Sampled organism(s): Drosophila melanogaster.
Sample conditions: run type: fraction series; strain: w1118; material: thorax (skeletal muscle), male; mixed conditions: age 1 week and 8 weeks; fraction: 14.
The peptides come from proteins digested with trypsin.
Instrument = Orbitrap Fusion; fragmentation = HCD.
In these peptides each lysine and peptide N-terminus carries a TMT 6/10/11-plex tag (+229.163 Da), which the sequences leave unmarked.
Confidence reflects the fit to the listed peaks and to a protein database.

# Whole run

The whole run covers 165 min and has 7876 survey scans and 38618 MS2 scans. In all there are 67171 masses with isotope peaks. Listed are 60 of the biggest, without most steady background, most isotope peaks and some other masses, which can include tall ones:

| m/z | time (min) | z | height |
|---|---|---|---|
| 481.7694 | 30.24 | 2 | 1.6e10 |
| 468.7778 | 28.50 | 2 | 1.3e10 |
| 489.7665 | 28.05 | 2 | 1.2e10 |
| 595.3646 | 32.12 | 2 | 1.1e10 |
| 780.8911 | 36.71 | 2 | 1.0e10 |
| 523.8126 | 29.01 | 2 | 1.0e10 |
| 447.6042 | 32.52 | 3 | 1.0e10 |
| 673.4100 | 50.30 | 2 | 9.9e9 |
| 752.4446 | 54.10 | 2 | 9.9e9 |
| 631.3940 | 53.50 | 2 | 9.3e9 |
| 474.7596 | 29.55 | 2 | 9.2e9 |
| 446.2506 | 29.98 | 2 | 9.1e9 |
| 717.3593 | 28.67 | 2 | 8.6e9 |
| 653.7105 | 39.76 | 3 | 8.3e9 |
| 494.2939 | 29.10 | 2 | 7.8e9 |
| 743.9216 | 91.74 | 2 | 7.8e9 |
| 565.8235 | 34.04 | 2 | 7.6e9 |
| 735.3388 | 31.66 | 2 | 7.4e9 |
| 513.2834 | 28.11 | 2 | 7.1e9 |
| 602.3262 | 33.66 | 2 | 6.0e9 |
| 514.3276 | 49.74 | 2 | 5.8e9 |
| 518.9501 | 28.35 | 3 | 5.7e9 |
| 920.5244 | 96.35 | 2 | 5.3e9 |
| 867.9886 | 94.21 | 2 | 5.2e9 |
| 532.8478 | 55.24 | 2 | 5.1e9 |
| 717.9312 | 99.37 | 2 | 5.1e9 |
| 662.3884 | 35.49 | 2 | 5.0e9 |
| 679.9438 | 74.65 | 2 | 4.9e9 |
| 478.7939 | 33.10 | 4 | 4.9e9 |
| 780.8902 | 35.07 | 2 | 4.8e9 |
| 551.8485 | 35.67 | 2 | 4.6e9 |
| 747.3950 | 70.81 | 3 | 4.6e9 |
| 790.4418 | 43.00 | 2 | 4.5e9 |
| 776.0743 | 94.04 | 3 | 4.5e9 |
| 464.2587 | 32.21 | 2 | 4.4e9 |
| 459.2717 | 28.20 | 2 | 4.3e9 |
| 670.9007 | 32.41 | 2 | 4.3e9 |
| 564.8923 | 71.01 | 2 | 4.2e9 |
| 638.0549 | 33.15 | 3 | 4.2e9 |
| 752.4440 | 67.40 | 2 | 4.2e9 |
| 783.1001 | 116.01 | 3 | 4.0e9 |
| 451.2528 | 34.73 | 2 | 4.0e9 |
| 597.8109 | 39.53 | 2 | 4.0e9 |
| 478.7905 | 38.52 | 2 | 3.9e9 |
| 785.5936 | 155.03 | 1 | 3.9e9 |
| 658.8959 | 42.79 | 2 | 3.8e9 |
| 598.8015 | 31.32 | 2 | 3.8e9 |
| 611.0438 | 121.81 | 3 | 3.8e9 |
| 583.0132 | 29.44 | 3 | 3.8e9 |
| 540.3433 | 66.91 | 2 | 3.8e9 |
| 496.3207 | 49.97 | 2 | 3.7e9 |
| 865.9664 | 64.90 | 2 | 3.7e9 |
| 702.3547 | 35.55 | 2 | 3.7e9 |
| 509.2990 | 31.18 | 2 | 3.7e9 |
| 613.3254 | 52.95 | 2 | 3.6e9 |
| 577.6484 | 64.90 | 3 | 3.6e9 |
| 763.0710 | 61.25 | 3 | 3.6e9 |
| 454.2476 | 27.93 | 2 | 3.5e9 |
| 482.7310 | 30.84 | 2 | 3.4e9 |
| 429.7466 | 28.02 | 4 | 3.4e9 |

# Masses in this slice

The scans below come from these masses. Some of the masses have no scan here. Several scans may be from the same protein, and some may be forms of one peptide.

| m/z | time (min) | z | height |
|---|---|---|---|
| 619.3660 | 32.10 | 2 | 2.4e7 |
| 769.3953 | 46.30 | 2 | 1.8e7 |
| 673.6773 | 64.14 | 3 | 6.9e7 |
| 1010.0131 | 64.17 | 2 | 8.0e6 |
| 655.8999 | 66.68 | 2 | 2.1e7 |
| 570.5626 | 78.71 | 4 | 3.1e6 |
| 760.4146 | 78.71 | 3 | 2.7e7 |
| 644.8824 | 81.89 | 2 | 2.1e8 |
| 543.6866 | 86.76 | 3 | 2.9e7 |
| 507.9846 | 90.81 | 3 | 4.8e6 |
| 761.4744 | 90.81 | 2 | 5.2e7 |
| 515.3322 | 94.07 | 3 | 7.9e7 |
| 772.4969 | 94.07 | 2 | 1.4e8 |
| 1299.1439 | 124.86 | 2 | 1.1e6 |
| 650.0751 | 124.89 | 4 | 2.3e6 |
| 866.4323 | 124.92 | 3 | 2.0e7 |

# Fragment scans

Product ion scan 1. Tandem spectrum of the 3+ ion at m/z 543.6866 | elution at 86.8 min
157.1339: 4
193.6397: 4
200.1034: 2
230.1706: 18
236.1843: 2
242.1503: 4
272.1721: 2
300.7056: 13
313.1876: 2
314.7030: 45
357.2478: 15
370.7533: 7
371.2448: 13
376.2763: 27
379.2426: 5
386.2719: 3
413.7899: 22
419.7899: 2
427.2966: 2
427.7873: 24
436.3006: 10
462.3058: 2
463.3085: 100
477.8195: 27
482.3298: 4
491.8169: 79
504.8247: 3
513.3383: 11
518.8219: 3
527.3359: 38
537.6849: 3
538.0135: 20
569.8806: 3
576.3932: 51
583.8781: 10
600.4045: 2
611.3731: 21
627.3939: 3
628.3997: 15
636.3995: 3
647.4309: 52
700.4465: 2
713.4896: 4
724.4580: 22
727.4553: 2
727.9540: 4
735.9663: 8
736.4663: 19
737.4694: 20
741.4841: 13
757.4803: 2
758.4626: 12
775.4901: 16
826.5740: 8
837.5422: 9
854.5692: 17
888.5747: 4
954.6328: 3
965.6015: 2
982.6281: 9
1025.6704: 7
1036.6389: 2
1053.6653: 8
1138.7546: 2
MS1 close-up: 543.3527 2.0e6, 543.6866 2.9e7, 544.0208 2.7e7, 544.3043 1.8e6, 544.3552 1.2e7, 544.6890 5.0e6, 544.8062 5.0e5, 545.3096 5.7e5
Ion assignments: y1 376.2763, y2 463.3085, y3 576.3932, y4 647.4309, y5 775.4901, y6 888.5747, b1 386.2719, b1^2 193.6397, b3 628.3997, b3^2 314.7030, b4 741.4841, b4^2 371.2448, b5 854.5692, b5^2 427.7873, b6 982.6281, b6^2 491.8169, b7 1053.6653, b7^2 527.3359, b8^2 583.8781, b9^2 627.3939, y5-18 757.4803, y5-17 758.4626, y5-18^2 379.2426, b2-17 482.3298, b3-17 611.3731, b4-17 724.4580, b5-17 837.5422, b6-17 965.6015, b7-17 1036.6389, b7-17^2 518.8219, a3 600.4045, a4 713.4896, a5 826.5740, a6 954.6328, a7 1025.6704, precursor-18^3 537.6849, precursor-17^3 538.0135, internal QA 200.1034, internal LQ 242.1503, internal LQA 313.1876, intact tag 230.1706
Putative peptide: RLEILQALSK (confidence 99%)
Source protein: glutamine--fructose-6-phosphate transaminase (isomerizing) (Gfat1, Q9Y093)

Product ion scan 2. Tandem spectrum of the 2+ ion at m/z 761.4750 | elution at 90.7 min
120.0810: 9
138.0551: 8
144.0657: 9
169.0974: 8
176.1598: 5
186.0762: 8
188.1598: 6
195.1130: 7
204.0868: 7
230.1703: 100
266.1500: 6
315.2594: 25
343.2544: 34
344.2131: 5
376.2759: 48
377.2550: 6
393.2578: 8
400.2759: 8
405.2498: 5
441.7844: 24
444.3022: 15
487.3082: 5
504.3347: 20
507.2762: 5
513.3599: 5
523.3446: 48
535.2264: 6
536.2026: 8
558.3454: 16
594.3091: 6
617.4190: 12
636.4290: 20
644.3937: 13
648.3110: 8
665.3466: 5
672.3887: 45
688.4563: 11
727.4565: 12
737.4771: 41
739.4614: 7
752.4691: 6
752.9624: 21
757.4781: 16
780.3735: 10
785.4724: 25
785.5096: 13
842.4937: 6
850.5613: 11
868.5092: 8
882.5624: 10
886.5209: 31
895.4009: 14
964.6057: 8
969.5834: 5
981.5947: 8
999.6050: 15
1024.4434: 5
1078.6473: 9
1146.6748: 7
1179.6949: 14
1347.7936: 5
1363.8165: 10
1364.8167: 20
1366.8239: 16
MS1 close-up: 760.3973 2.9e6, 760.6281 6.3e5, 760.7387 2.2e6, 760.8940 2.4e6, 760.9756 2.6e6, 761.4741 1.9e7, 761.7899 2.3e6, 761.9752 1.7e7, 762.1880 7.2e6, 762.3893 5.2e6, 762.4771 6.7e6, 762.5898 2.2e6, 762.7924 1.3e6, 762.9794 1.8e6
Ion assignments: y1 376.2759, y2 523.3446, y3 636.4290, y4 737.4771, y5 850.5613, y6 964.6057, y7 1078.6473, y8 1179.6949, b1 343.2544, b2 444.3022, b3 558.3454, b4 672.3887, b5 785.4724, b6 886.5209, b7 999.6050, b8 1146.6748, b6-18 868.5092, b7-18 981.5947, a1 315.2594, a4 644.3937, a5 757.4781, precursor-18^2 752.4691, precursor-17^2 752.9624, imm F 120.0810, intact tag 230.1703
Putative peptide: LTNNITIFK (confidence 99%)
Source protein: Cullin-2 (Cul2, Q9V9R2)

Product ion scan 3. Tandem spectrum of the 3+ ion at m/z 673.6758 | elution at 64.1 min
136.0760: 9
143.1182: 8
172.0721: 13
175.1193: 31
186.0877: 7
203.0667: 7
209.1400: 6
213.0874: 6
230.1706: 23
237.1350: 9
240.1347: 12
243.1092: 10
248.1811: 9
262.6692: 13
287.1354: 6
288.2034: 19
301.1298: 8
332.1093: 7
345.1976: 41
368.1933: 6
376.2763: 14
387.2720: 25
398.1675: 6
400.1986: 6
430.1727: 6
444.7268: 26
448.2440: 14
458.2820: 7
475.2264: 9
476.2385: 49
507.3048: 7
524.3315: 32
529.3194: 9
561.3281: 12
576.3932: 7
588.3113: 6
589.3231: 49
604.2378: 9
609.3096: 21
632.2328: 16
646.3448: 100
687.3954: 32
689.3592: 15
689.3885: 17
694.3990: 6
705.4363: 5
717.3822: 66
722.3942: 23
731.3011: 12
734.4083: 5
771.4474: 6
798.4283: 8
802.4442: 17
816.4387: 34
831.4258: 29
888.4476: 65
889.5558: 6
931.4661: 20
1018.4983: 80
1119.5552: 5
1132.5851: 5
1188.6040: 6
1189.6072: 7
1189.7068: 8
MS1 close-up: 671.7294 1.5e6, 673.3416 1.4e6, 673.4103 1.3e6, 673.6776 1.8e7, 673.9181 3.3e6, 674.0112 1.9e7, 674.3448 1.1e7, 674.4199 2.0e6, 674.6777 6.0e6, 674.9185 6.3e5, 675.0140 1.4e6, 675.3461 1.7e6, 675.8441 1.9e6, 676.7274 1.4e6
Ion assignments: y1 175.1193, y2 288.2034, y3 387.2720, y4 524.3315, y4^2 262.6692, y5 687.3954, y6 816.4387, y7 931.4661, y8 1018.4983, y10 1188.6040, b1 345.1976, b2 476.2385, b3 589.3231, b4 646.3448, b5 717.3822, b6 831.4258, b7 888.4476, y4-17 507.3048, y6-18 798.4283, a2 448.2440, a3 561.3281, a5 689.3885, internal NG 172.0721, internal AN 186.0877, internal SD 203.0667, internal HV-28 209.1400, internal HV 237.1350, internal GAN 243.1092, internal YH 301.1298, internal SDE 332.1093, internal YHV 400.1986, internal EYH 430.1727, imm Y 136.0760, intact tag 230.1706, y10 13C 1189.6072
Putative peptide: DMLGANGISDEYHVIR (confidence 99%)
Source protein: glutaryl-CoA dehydrogenase (ETF) (152078_at, Q9VMC6)

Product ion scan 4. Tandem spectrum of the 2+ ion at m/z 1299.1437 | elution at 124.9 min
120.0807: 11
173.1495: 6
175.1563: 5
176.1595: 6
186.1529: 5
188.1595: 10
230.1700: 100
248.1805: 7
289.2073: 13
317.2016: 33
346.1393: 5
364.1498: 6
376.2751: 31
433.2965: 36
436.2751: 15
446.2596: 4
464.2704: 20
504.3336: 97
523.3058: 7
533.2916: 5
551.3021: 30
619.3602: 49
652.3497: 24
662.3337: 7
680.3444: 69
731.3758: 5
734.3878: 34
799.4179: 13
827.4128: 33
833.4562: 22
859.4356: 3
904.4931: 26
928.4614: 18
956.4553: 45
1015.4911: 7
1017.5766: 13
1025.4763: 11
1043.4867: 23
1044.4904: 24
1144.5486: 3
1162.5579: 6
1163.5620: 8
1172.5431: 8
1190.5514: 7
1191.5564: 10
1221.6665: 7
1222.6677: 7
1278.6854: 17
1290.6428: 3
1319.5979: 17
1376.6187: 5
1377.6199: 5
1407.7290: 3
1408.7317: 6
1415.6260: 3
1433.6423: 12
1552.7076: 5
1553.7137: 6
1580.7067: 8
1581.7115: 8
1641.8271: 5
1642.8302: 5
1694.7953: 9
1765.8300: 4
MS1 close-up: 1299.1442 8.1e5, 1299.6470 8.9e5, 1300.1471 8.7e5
Ion assignments: y1 376.2751, y2 433.2965, y3 504.3336, y4 619.3602, y5 734.3878, y6 833.4562, y7 904.4931, y8 1017.5766, y10 1221.6665, y11 1278.6854, y12 1407.7290, y14 1641.8271, b1 317.2016, b2 464.2704, b3 551.3021, b4 680.3444, b5 827.4128, b6 956.4553, b7 1043.4867, b8 1190.5514, b9 1319.5979, b10 1376.6187, b11 1433.6423, b12 1580.7067, y17-17^2 1015.4911, b2-18 446.2596, b3-18 533.2916, b4-18 662.3337, b7-18 1025.4763, b8-18 1172.5431, b11-18 1415.6260, a1 289.2073, a2 436.2751, a3 523.3058, a4 652.3497, a5 799.4179, a6 928.4614, a8 1162.5579, a12 1552.7076, internal FSE-18 346.1393, internal FSE 364.1498, imm F 120.0807, intact tag 230.1700, b7 13C 1044.4904, a8 13C 1163.5620, b8 13C 1191.5564, y10 13C 1222.6677, b10 13C 1377.6199, a12 13C 1553.7137, b12 13C 1581.7115, y14 13C 1642.8302
Putative peptide: SFSEFESFEGGFLAVDDAGK (confidence 99%)
Source protein: Guanine deaminase (DhpD, Q9VMY9)

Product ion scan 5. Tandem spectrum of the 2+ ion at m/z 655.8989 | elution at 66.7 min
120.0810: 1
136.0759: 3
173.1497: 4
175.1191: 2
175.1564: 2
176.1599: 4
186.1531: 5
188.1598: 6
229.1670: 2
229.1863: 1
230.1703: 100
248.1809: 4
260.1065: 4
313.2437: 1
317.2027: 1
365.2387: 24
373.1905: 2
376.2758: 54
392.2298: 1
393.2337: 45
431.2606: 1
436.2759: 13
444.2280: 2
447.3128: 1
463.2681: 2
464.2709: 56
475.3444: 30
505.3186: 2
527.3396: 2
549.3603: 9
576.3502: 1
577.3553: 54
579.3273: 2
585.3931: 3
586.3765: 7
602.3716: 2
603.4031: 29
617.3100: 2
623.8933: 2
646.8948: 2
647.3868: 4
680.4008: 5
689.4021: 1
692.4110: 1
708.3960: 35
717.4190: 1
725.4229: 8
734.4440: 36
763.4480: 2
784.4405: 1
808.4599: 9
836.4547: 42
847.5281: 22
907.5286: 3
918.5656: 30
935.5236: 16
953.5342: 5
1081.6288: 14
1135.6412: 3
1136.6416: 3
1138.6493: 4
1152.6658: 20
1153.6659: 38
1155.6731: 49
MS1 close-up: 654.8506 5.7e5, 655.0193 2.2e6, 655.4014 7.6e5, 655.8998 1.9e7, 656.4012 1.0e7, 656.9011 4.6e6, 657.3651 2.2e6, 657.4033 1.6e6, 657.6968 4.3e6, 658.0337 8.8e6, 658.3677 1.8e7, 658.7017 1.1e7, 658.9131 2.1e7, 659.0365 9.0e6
Ion assignments: y1 376.2758, y2 475.3444, y3 603.4031, y4 734.4440, y5 847.5281, y6 918.5656, b1 393.2337, b2 464.2709, b3 577.3553, b4 708.3960, b5 836.4547, b6 935.5236, y3-18 585.3931, y3-17 586.3765, y4-17 717.4190, a1 365.2387, a2 436.2759, a3 549.3603, a4 680.4008, a5 808.4599, a6 907.5286, precursor-18^2 646.8948, precursor-17^2 647.3868, internal MQ 260.1065, internal LMQ 373.1905, internal ALMQ 444.2280, imm Y 136.0759, intact tag 230.1703
Putative peptide: YALMQVK (confidence 99%)
Source protein: Cytochrome P450 9b2 (Cyp9b2, Q9V4I1)

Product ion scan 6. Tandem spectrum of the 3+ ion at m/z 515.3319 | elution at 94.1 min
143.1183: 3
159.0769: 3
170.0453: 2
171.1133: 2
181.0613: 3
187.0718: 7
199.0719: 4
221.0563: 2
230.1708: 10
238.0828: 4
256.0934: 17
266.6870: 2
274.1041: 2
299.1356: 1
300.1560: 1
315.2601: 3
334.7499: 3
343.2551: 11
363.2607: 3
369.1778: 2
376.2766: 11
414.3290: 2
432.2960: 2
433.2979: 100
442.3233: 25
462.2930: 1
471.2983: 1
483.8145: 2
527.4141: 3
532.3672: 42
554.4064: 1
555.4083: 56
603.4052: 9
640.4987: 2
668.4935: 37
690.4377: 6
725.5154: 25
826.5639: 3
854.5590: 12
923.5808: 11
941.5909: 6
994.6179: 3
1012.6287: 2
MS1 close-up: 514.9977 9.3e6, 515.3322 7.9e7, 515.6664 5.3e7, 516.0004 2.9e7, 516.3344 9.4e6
Ion assignments: y1 376.2766, y2 433.2979, y3 532.3672, y3^2 266.6870, y4 603.4052, y5 690.4377, b1 343.2551, b2 442.3233, b3 555.4083, b4 668.4935, b5 725.5154, b6 854.5590, b7 941.5909, b8 1012.6287, b7-18 923.5808, b8-18 994.6179, a1 315.2601, a2 414.3290, a3 527.4141, a4 640.4987, a6 826.5639, internal LG-28 143.1183, internal SA 159.0769, internal LG 171.1133, internal GE 187.0718, internal GES-18 256.0934, internal GES 274.1041, internal LGE 300.1560, intact tag 230.1708
Putative peptide: LVLLGESAVGK (confidence 99%)
Source protein: Ras-related protein Rab5 (Rab5, Q9V3I2)

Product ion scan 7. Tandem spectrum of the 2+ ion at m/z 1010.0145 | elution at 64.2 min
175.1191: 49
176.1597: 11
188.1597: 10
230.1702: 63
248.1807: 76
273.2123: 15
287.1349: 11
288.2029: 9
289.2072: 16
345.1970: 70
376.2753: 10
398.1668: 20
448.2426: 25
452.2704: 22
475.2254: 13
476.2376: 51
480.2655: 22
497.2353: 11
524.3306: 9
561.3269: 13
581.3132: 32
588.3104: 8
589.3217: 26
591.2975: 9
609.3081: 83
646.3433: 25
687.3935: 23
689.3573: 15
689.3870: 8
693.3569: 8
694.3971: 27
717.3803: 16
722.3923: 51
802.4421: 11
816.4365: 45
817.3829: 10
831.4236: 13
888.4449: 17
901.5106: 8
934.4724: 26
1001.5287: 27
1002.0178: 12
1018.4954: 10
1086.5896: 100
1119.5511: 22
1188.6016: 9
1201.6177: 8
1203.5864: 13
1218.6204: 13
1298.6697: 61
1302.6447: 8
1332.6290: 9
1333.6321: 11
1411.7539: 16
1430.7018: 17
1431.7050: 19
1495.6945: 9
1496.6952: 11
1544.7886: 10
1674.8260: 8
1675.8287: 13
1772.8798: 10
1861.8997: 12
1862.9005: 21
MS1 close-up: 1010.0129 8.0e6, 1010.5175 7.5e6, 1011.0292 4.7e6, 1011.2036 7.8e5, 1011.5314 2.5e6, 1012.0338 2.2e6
The same neutral mass as scan 3, in a different charge state and at about the same time. The peaks in common include that scan's b7, y1, y2, y4, y5, y6, y8 and y10.
Ion assignments: y1 175.1191, y2 288.2029, y4 524.3306, y5 687.3935, y6 816.4365, y8 1018.4954, y10 1188.6016, y11 1302.6447, y13 1430.7018, y15 1674.8260, b1 345.1970, b2 476.2376, b3 589.3217, b4 646.3433, b5 717.3803, b6 831.4236, b7 888.4449, b8 1001.5287, b10 1203.5864, b11 1332.6290, b12 1495.6945, a2 448.2426, a3 561.3269, a5 689.3870, intact tag 230.1702, b11 13C 1333.6321, y13 13C 1431.7050, b12 13C 1496.6952, y15 13C 1675.8287
Putative peptide: DMLGANGISDEYHVIR (confidence 99%)
Source protein: glutaryl-CoA dehydrogenase (ETF) (152078_at, Q9VMC6)

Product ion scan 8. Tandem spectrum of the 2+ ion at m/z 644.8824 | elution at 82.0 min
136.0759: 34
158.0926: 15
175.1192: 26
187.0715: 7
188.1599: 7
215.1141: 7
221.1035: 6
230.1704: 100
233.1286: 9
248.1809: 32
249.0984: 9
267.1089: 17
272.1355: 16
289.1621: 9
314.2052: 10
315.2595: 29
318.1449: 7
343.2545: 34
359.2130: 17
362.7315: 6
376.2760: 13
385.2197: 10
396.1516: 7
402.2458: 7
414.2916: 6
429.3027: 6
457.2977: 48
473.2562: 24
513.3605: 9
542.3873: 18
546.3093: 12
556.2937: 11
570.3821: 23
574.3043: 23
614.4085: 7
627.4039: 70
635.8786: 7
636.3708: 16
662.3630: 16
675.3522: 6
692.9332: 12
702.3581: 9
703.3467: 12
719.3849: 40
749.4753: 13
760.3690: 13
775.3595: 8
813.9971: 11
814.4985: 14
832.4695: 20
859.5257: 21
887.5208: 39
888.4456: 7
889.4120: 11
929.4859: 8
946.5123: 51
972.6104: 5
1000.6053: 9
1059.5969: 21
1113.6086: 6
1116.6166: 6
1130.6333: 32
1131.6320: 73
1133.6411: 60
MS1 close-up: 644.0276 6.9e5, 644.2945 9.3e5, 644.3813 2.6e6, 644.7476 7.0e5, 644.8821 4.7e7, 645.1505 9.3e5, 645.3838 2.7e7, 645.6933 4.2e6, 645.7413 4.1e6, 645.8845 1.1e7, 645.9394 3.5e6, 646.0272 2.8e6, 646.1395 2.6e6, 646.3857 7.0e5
Ion assignments: y1 175.1192, y3 289.1621, y4 402.2458, y6 662.3630, y7 719.3849, y8 832.4695, y9 946.5123, b1 343.2545, b2 457.2977, b3 570.3821, b4 627.4039, b6 887.5208, b7 1000.6053, y1-17 158.0926, y2-17 215.1141, y3-17 272.1355, y4-17 385.2197, y7-17 702.3581, y9-17 929.4859, a1 315.2595, a2 429.3027, a3 542.3873, a6 859.5257, a7 972.6104, precursor-18^2 635.8786, precursor-17^2 636.3708, internal GPY 318.1449, imm Y 136.0759, intact tag 230.1704
Putative peptide: LNLGPYLGGR (confidence 99%)
Source protein: Ductus ejaculatorius peptide 99B (Dup99B, P81160)

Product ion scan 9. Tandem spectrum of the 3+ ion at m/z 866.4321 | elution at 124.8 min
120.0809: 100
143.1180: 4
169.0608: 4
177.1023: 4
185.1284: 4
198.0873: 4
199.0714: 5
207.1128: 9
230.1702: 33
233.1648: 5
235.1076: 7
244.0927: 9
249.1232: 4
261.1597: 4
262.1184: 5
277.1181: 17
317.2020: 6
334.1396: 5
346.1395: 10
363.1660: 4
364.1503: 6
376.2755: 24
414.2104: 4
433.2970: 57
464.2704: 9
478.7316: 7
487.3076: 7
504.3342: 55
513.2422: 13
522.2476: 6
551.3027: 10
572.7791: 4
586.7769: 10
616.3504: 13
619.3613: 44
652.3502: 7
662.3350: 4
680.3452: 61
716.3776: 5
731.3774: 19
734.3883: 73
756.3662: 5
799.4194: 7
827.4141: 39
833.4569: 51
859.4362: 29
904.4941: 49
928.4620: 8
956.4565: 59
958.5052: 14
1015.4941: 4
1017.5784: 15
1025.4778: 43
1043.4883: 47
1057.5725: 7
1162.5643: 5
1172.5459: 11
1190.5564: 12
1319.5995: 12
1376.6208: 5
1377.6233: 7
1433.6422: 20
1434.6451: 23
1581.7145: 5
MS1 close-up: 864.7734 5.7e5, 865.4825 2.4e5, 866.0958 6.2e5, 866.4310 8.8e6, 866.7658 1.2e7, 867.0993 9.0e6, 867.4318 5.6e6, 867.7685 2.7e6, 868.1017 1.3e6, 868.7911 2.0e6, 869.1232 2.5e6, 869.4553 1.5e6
The same neutral mass as scan 4, at another charge and at about the same time. The peaks in common include that scan's y1, y2, y3, y4, y5, y6, y7 and y8.
Ion assignments: y1 376.2755, y2 433.2970, y3 504.3342, y4 619.3613, y5 734.3883, y6 833.4569, y7 904.4941, y8 1017.5784, b1 317.2020, b2 464.2704, b3 551.3027, b4 680.3452, b5 827.4141, b6 956.4565, b7 1043.4883, b8 1190.5564, b9 1319.5995, b10 1376.6208, b11 1433.6422, y3-17 487.3076, y5-18 716.3776, b4-18 662.3350, b7-18 1025.4778, b8-18 1172.5459, a4 652.3502, a5 799.4194, a6 928.4620, a7 1015.4941, a8 1162.5643, internal LA 185.1284, internal FS-28 207.1128, internal FL-28 233.1648, internal FS 235.1076, internal EGG 244.0927, internal EF-28 249.1232, internal FL 261.1597, internal GGF 262.1184, internal EF 277.1181, internal FEG 334.1396, internal FSE-18 346.1395, internal FSE 364.1503, imm F 120.0809, intact tag 230.1702, b10 13C 1377.6233, b11 13C 1434.6451
Putative peptide: SFSEFESFEGGFLAVDDAGK (confidence 99%)
Source protein: Guanine deaminase (DhpD, Q9VMY9)

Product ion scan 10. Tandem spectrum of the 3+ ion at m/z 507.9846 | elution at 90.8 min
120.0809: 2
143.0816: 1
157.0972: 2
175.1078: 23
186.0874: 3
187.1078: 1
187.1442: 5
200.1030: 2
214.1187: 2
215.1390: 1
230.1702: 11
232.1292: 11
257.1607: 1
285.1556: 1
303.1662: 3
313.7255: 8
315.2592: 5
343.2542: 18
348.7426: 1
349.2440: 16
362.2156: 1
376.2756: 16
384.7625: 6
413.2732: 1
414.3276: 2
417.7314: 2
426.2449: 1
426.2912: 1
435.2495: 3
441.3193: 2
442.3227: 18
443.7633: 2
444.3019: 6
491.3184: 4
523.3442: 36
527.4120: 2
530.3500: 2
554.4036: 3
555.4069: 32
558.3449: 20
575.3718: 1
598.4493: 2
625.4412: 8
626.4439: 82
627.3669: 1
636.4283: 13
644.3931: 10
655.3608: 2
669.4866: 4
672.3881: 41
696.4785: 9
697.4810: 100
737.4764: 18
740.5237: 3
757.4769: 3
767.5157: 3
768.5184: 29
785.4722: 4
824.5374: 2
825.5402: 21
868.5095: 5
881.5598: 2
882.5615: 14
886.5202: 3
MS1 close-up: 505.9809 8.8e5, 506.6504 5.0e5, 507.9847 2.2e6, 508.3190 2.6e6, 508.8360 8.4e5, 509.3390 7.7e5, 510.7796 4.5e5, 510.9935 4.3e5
The same neutral mass as scan 2, at another charge and at about the same time. Recurring here: that scan's b3, b4, b5, b6, y1, y2, y3 and y4.
Ion assignments: y1 376.2756, y2 523.3442, y3 636.4283, y4 737.4764, b1 343.2542, b2 444.3019, b3 558.3449, b4 672.3881, b5 785.4722, b6 886.5202, b2-18 426.2912, b4-17 655.3608, b6-18 868.5095, a1 315.2592, a3 530.3500, a4 644.3931, a5 757.4769, imm F 120.0809, intact tag 230.1702
Putative peptide: LTNNITIFK (confidence 99%)
Source protein: Cullin-2 (Cul2, Q9V9R2)

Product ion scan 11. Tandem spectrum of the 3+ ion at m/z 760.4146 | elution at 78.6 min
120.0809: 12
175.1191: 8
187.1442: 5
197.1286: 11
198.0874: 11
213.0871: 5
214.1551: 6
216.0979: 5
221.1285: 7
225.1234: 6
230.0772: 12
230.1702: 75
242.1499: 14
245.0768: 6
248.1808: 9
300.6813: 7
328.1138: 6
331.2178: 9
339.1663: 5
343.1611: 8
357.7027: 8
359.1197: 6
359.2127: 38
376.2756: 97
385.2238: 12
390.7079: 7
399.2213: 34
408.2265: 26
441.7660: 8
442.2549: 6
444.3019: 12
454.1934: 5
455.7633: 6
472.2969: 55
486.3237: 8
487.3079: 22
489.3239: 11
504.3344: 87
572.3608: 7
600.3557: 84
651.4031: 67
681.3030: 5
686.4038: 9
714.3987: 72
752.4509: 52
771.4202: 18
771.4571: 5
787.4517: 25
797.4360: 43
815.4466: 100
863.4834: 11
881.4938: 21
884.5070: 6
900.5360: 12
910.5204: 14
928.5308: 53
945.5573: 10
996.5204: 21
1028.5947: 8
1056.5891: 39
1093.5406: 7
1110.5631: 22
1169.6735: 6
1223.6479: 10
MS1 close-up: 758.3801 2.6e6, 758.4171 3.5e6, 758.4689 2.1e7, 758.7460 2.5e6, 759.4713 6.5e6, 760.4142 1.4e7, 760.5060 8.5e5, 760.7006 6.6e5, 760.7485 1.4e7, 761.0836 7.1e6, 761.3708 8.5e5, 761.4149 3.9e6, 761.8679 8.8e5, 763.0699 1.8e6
Ion assignments: y1 376.2756, y2 504.3344, y3 651.4031, y4 752.4509, y5 881.4938, y6 996.5204, y7 1110.5631, y8 1223.6479, b1 359.2127, b2 472.2969, b3 600.3557, b4 714.3987, b5 815.4466, b6 928.5308, b7 1056.5891, b8 1169.6735, y2-18 486.3237, y2-17 487.3079, y5-18 863.4834, y7-17 1093.5406, b5-18 797.4360, b6-18 910.5204, a1 331.2178, a2 444.3019, a3 572.3608, a4 686.4038, a5 787.4517, a6 900.5360, a7 1028.5947, internal NT-18 198.0874, internal IQ-28 214.1551, internal NT 216.0979, internal ND 230.0772, internal IQ 242.1499, internal DE 245.0768, internal LND 343.1611, internal NDE 359.1197, imm F 120.0809, intact tag 230.1702
Putative peptide: EIQNTLQLNDETFQK (confidence 99%)
Source protein: Cullin-2 (Cul2, Q9V9R2)

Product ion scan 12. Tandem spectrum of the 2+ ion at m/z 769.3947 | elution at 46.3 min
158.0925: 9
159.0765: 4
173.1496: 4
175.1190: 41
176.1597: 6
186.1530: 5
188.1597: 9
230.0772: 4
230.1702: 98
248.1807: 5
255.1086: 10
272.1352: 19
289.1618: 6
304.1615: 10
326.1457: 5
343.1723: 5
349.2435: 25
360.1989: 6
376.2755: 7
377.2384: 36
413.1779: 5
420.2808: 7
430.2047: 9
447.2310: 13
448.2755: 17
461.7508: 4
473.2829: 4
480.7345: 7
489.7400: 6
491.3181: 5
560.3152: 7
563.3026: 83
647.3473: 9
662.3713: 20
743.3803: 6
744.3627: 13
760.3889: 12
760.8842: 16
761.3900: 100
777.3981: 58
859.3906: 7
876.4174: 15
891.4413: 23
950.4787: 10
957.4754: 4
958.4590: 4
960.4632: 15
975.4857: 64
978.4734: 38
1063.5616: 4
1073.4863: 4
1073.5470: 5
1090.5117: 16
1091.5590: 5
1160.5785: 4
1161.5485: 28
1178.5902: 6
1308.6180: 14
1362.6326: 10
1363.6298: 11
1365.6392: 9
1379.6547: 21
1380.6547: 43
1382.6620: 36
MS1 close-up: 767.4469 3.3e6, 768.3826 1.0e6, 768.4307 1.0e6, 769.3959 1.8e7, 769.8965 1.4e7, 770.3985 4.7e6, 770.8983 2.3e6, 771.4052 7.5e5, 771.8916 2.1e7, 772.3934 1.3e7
Ion assignments: y1 175.1190, y2 289.1618, y3 360.1989, y4 447.2310, y5 560.3152, y6 647.3473, y7 761.3900, y8 876.4174, y9 975.4857, y10 1090.5117, y11 1161.5485, b1 377.2384, b2 448.2755, b3 563.3026, b4 662.3713, b5 777.3981, b6 891.4413, b7 978.4734, b8 1091.5590, b9 1178.5902, y1-17 158.0925, y2-17 272.1352, y3-17 343.1723, y4-17 430.2047, y7-18 743.3803, y7-17 744.3627, y8-17 859.3906, y9-18 957.4754, y9-17 958.4590, y10-17 1073.4863, b7-18 960.4632, b8-18 1073.5470, b9-18 1160.5785, a1 349.2435, a2 420.2808, a7 950.4787, a8 1063.5616, precursor-18^2 760.3889, precursor-17^2 760.8842, internal SA 159.0765, internal DN 230.0772, intact tag 230.1702
Putative peptide: FADVDNSISANR (confidence 99%)
Source protein: ubiquitinyl hydrolase 1 (CYLD, Q8SYF0)

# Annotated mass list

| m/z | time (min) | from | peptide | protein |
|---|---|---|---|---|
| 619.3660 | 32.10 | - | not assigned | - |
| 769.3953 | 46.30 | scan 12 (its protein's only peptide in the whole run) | FADVDNSISANR | CYLD (rests on one peptide) |
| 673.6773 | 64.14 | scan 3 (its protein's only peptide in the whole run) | DMLGANGISDEYHVIR | glutaryl-CoA dehydrogenase (ETF) (Q9VMC6) (rests on one peptide) |
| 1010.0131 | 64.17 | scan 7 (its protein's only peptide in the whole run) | DMLGANGISDEYHVIR | glutaryl-CoA dehydrogenase (ETF) (Q9VMC6) (rests on one peptide) |
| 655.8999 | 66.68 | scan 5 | YALMQVK | Cyp9b2 |
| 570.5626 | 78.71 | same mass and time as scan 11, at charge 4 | EIQNTLQLNDETFQK | Cul2 |
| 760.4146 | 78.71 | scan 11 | EIQNTLQLNDETFQK | Cul2 |
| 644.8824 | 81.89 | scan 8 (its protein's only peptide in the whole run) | LNLGPYLGGR | Dup99B (rests on one peptide) |
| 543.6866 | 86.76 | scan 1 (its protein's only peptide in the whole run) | RLEILQALSK | Gfat1 (rests on one peptide) |
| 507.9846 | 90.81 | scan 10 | LTNNITIFK | Cul2 |
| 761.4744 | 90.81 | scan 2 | LTNNITIFK | Cul2 |
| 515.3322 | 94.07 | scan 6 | LVLLGESAVGK | Rab5 |
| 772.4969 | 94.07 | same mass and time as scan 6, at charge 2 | LVLLGESAVGK | Rab5 |
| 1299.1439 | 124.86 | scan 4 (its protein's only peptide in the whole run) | SFSEFESFEGGFLAVDDAGK | DhpD (rests on one peptide) |
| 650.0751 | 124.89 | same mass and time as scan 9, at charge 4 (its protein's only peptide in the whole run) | SFSEFESFEGGFLAVDDAGK | DhpD (rests on one peptide) |
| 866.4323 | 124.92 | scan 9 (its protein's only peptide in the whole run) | SFSEFESFEGGFLAVDDAGK | DhpD (rests on one peptide) |

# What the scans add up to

- Scans 2, 10 and 11: 2 peptides of Cullin-2 (Cul2, Q9V9R2). These scans cover residues 427-435 and 608-622 of its 753 residues.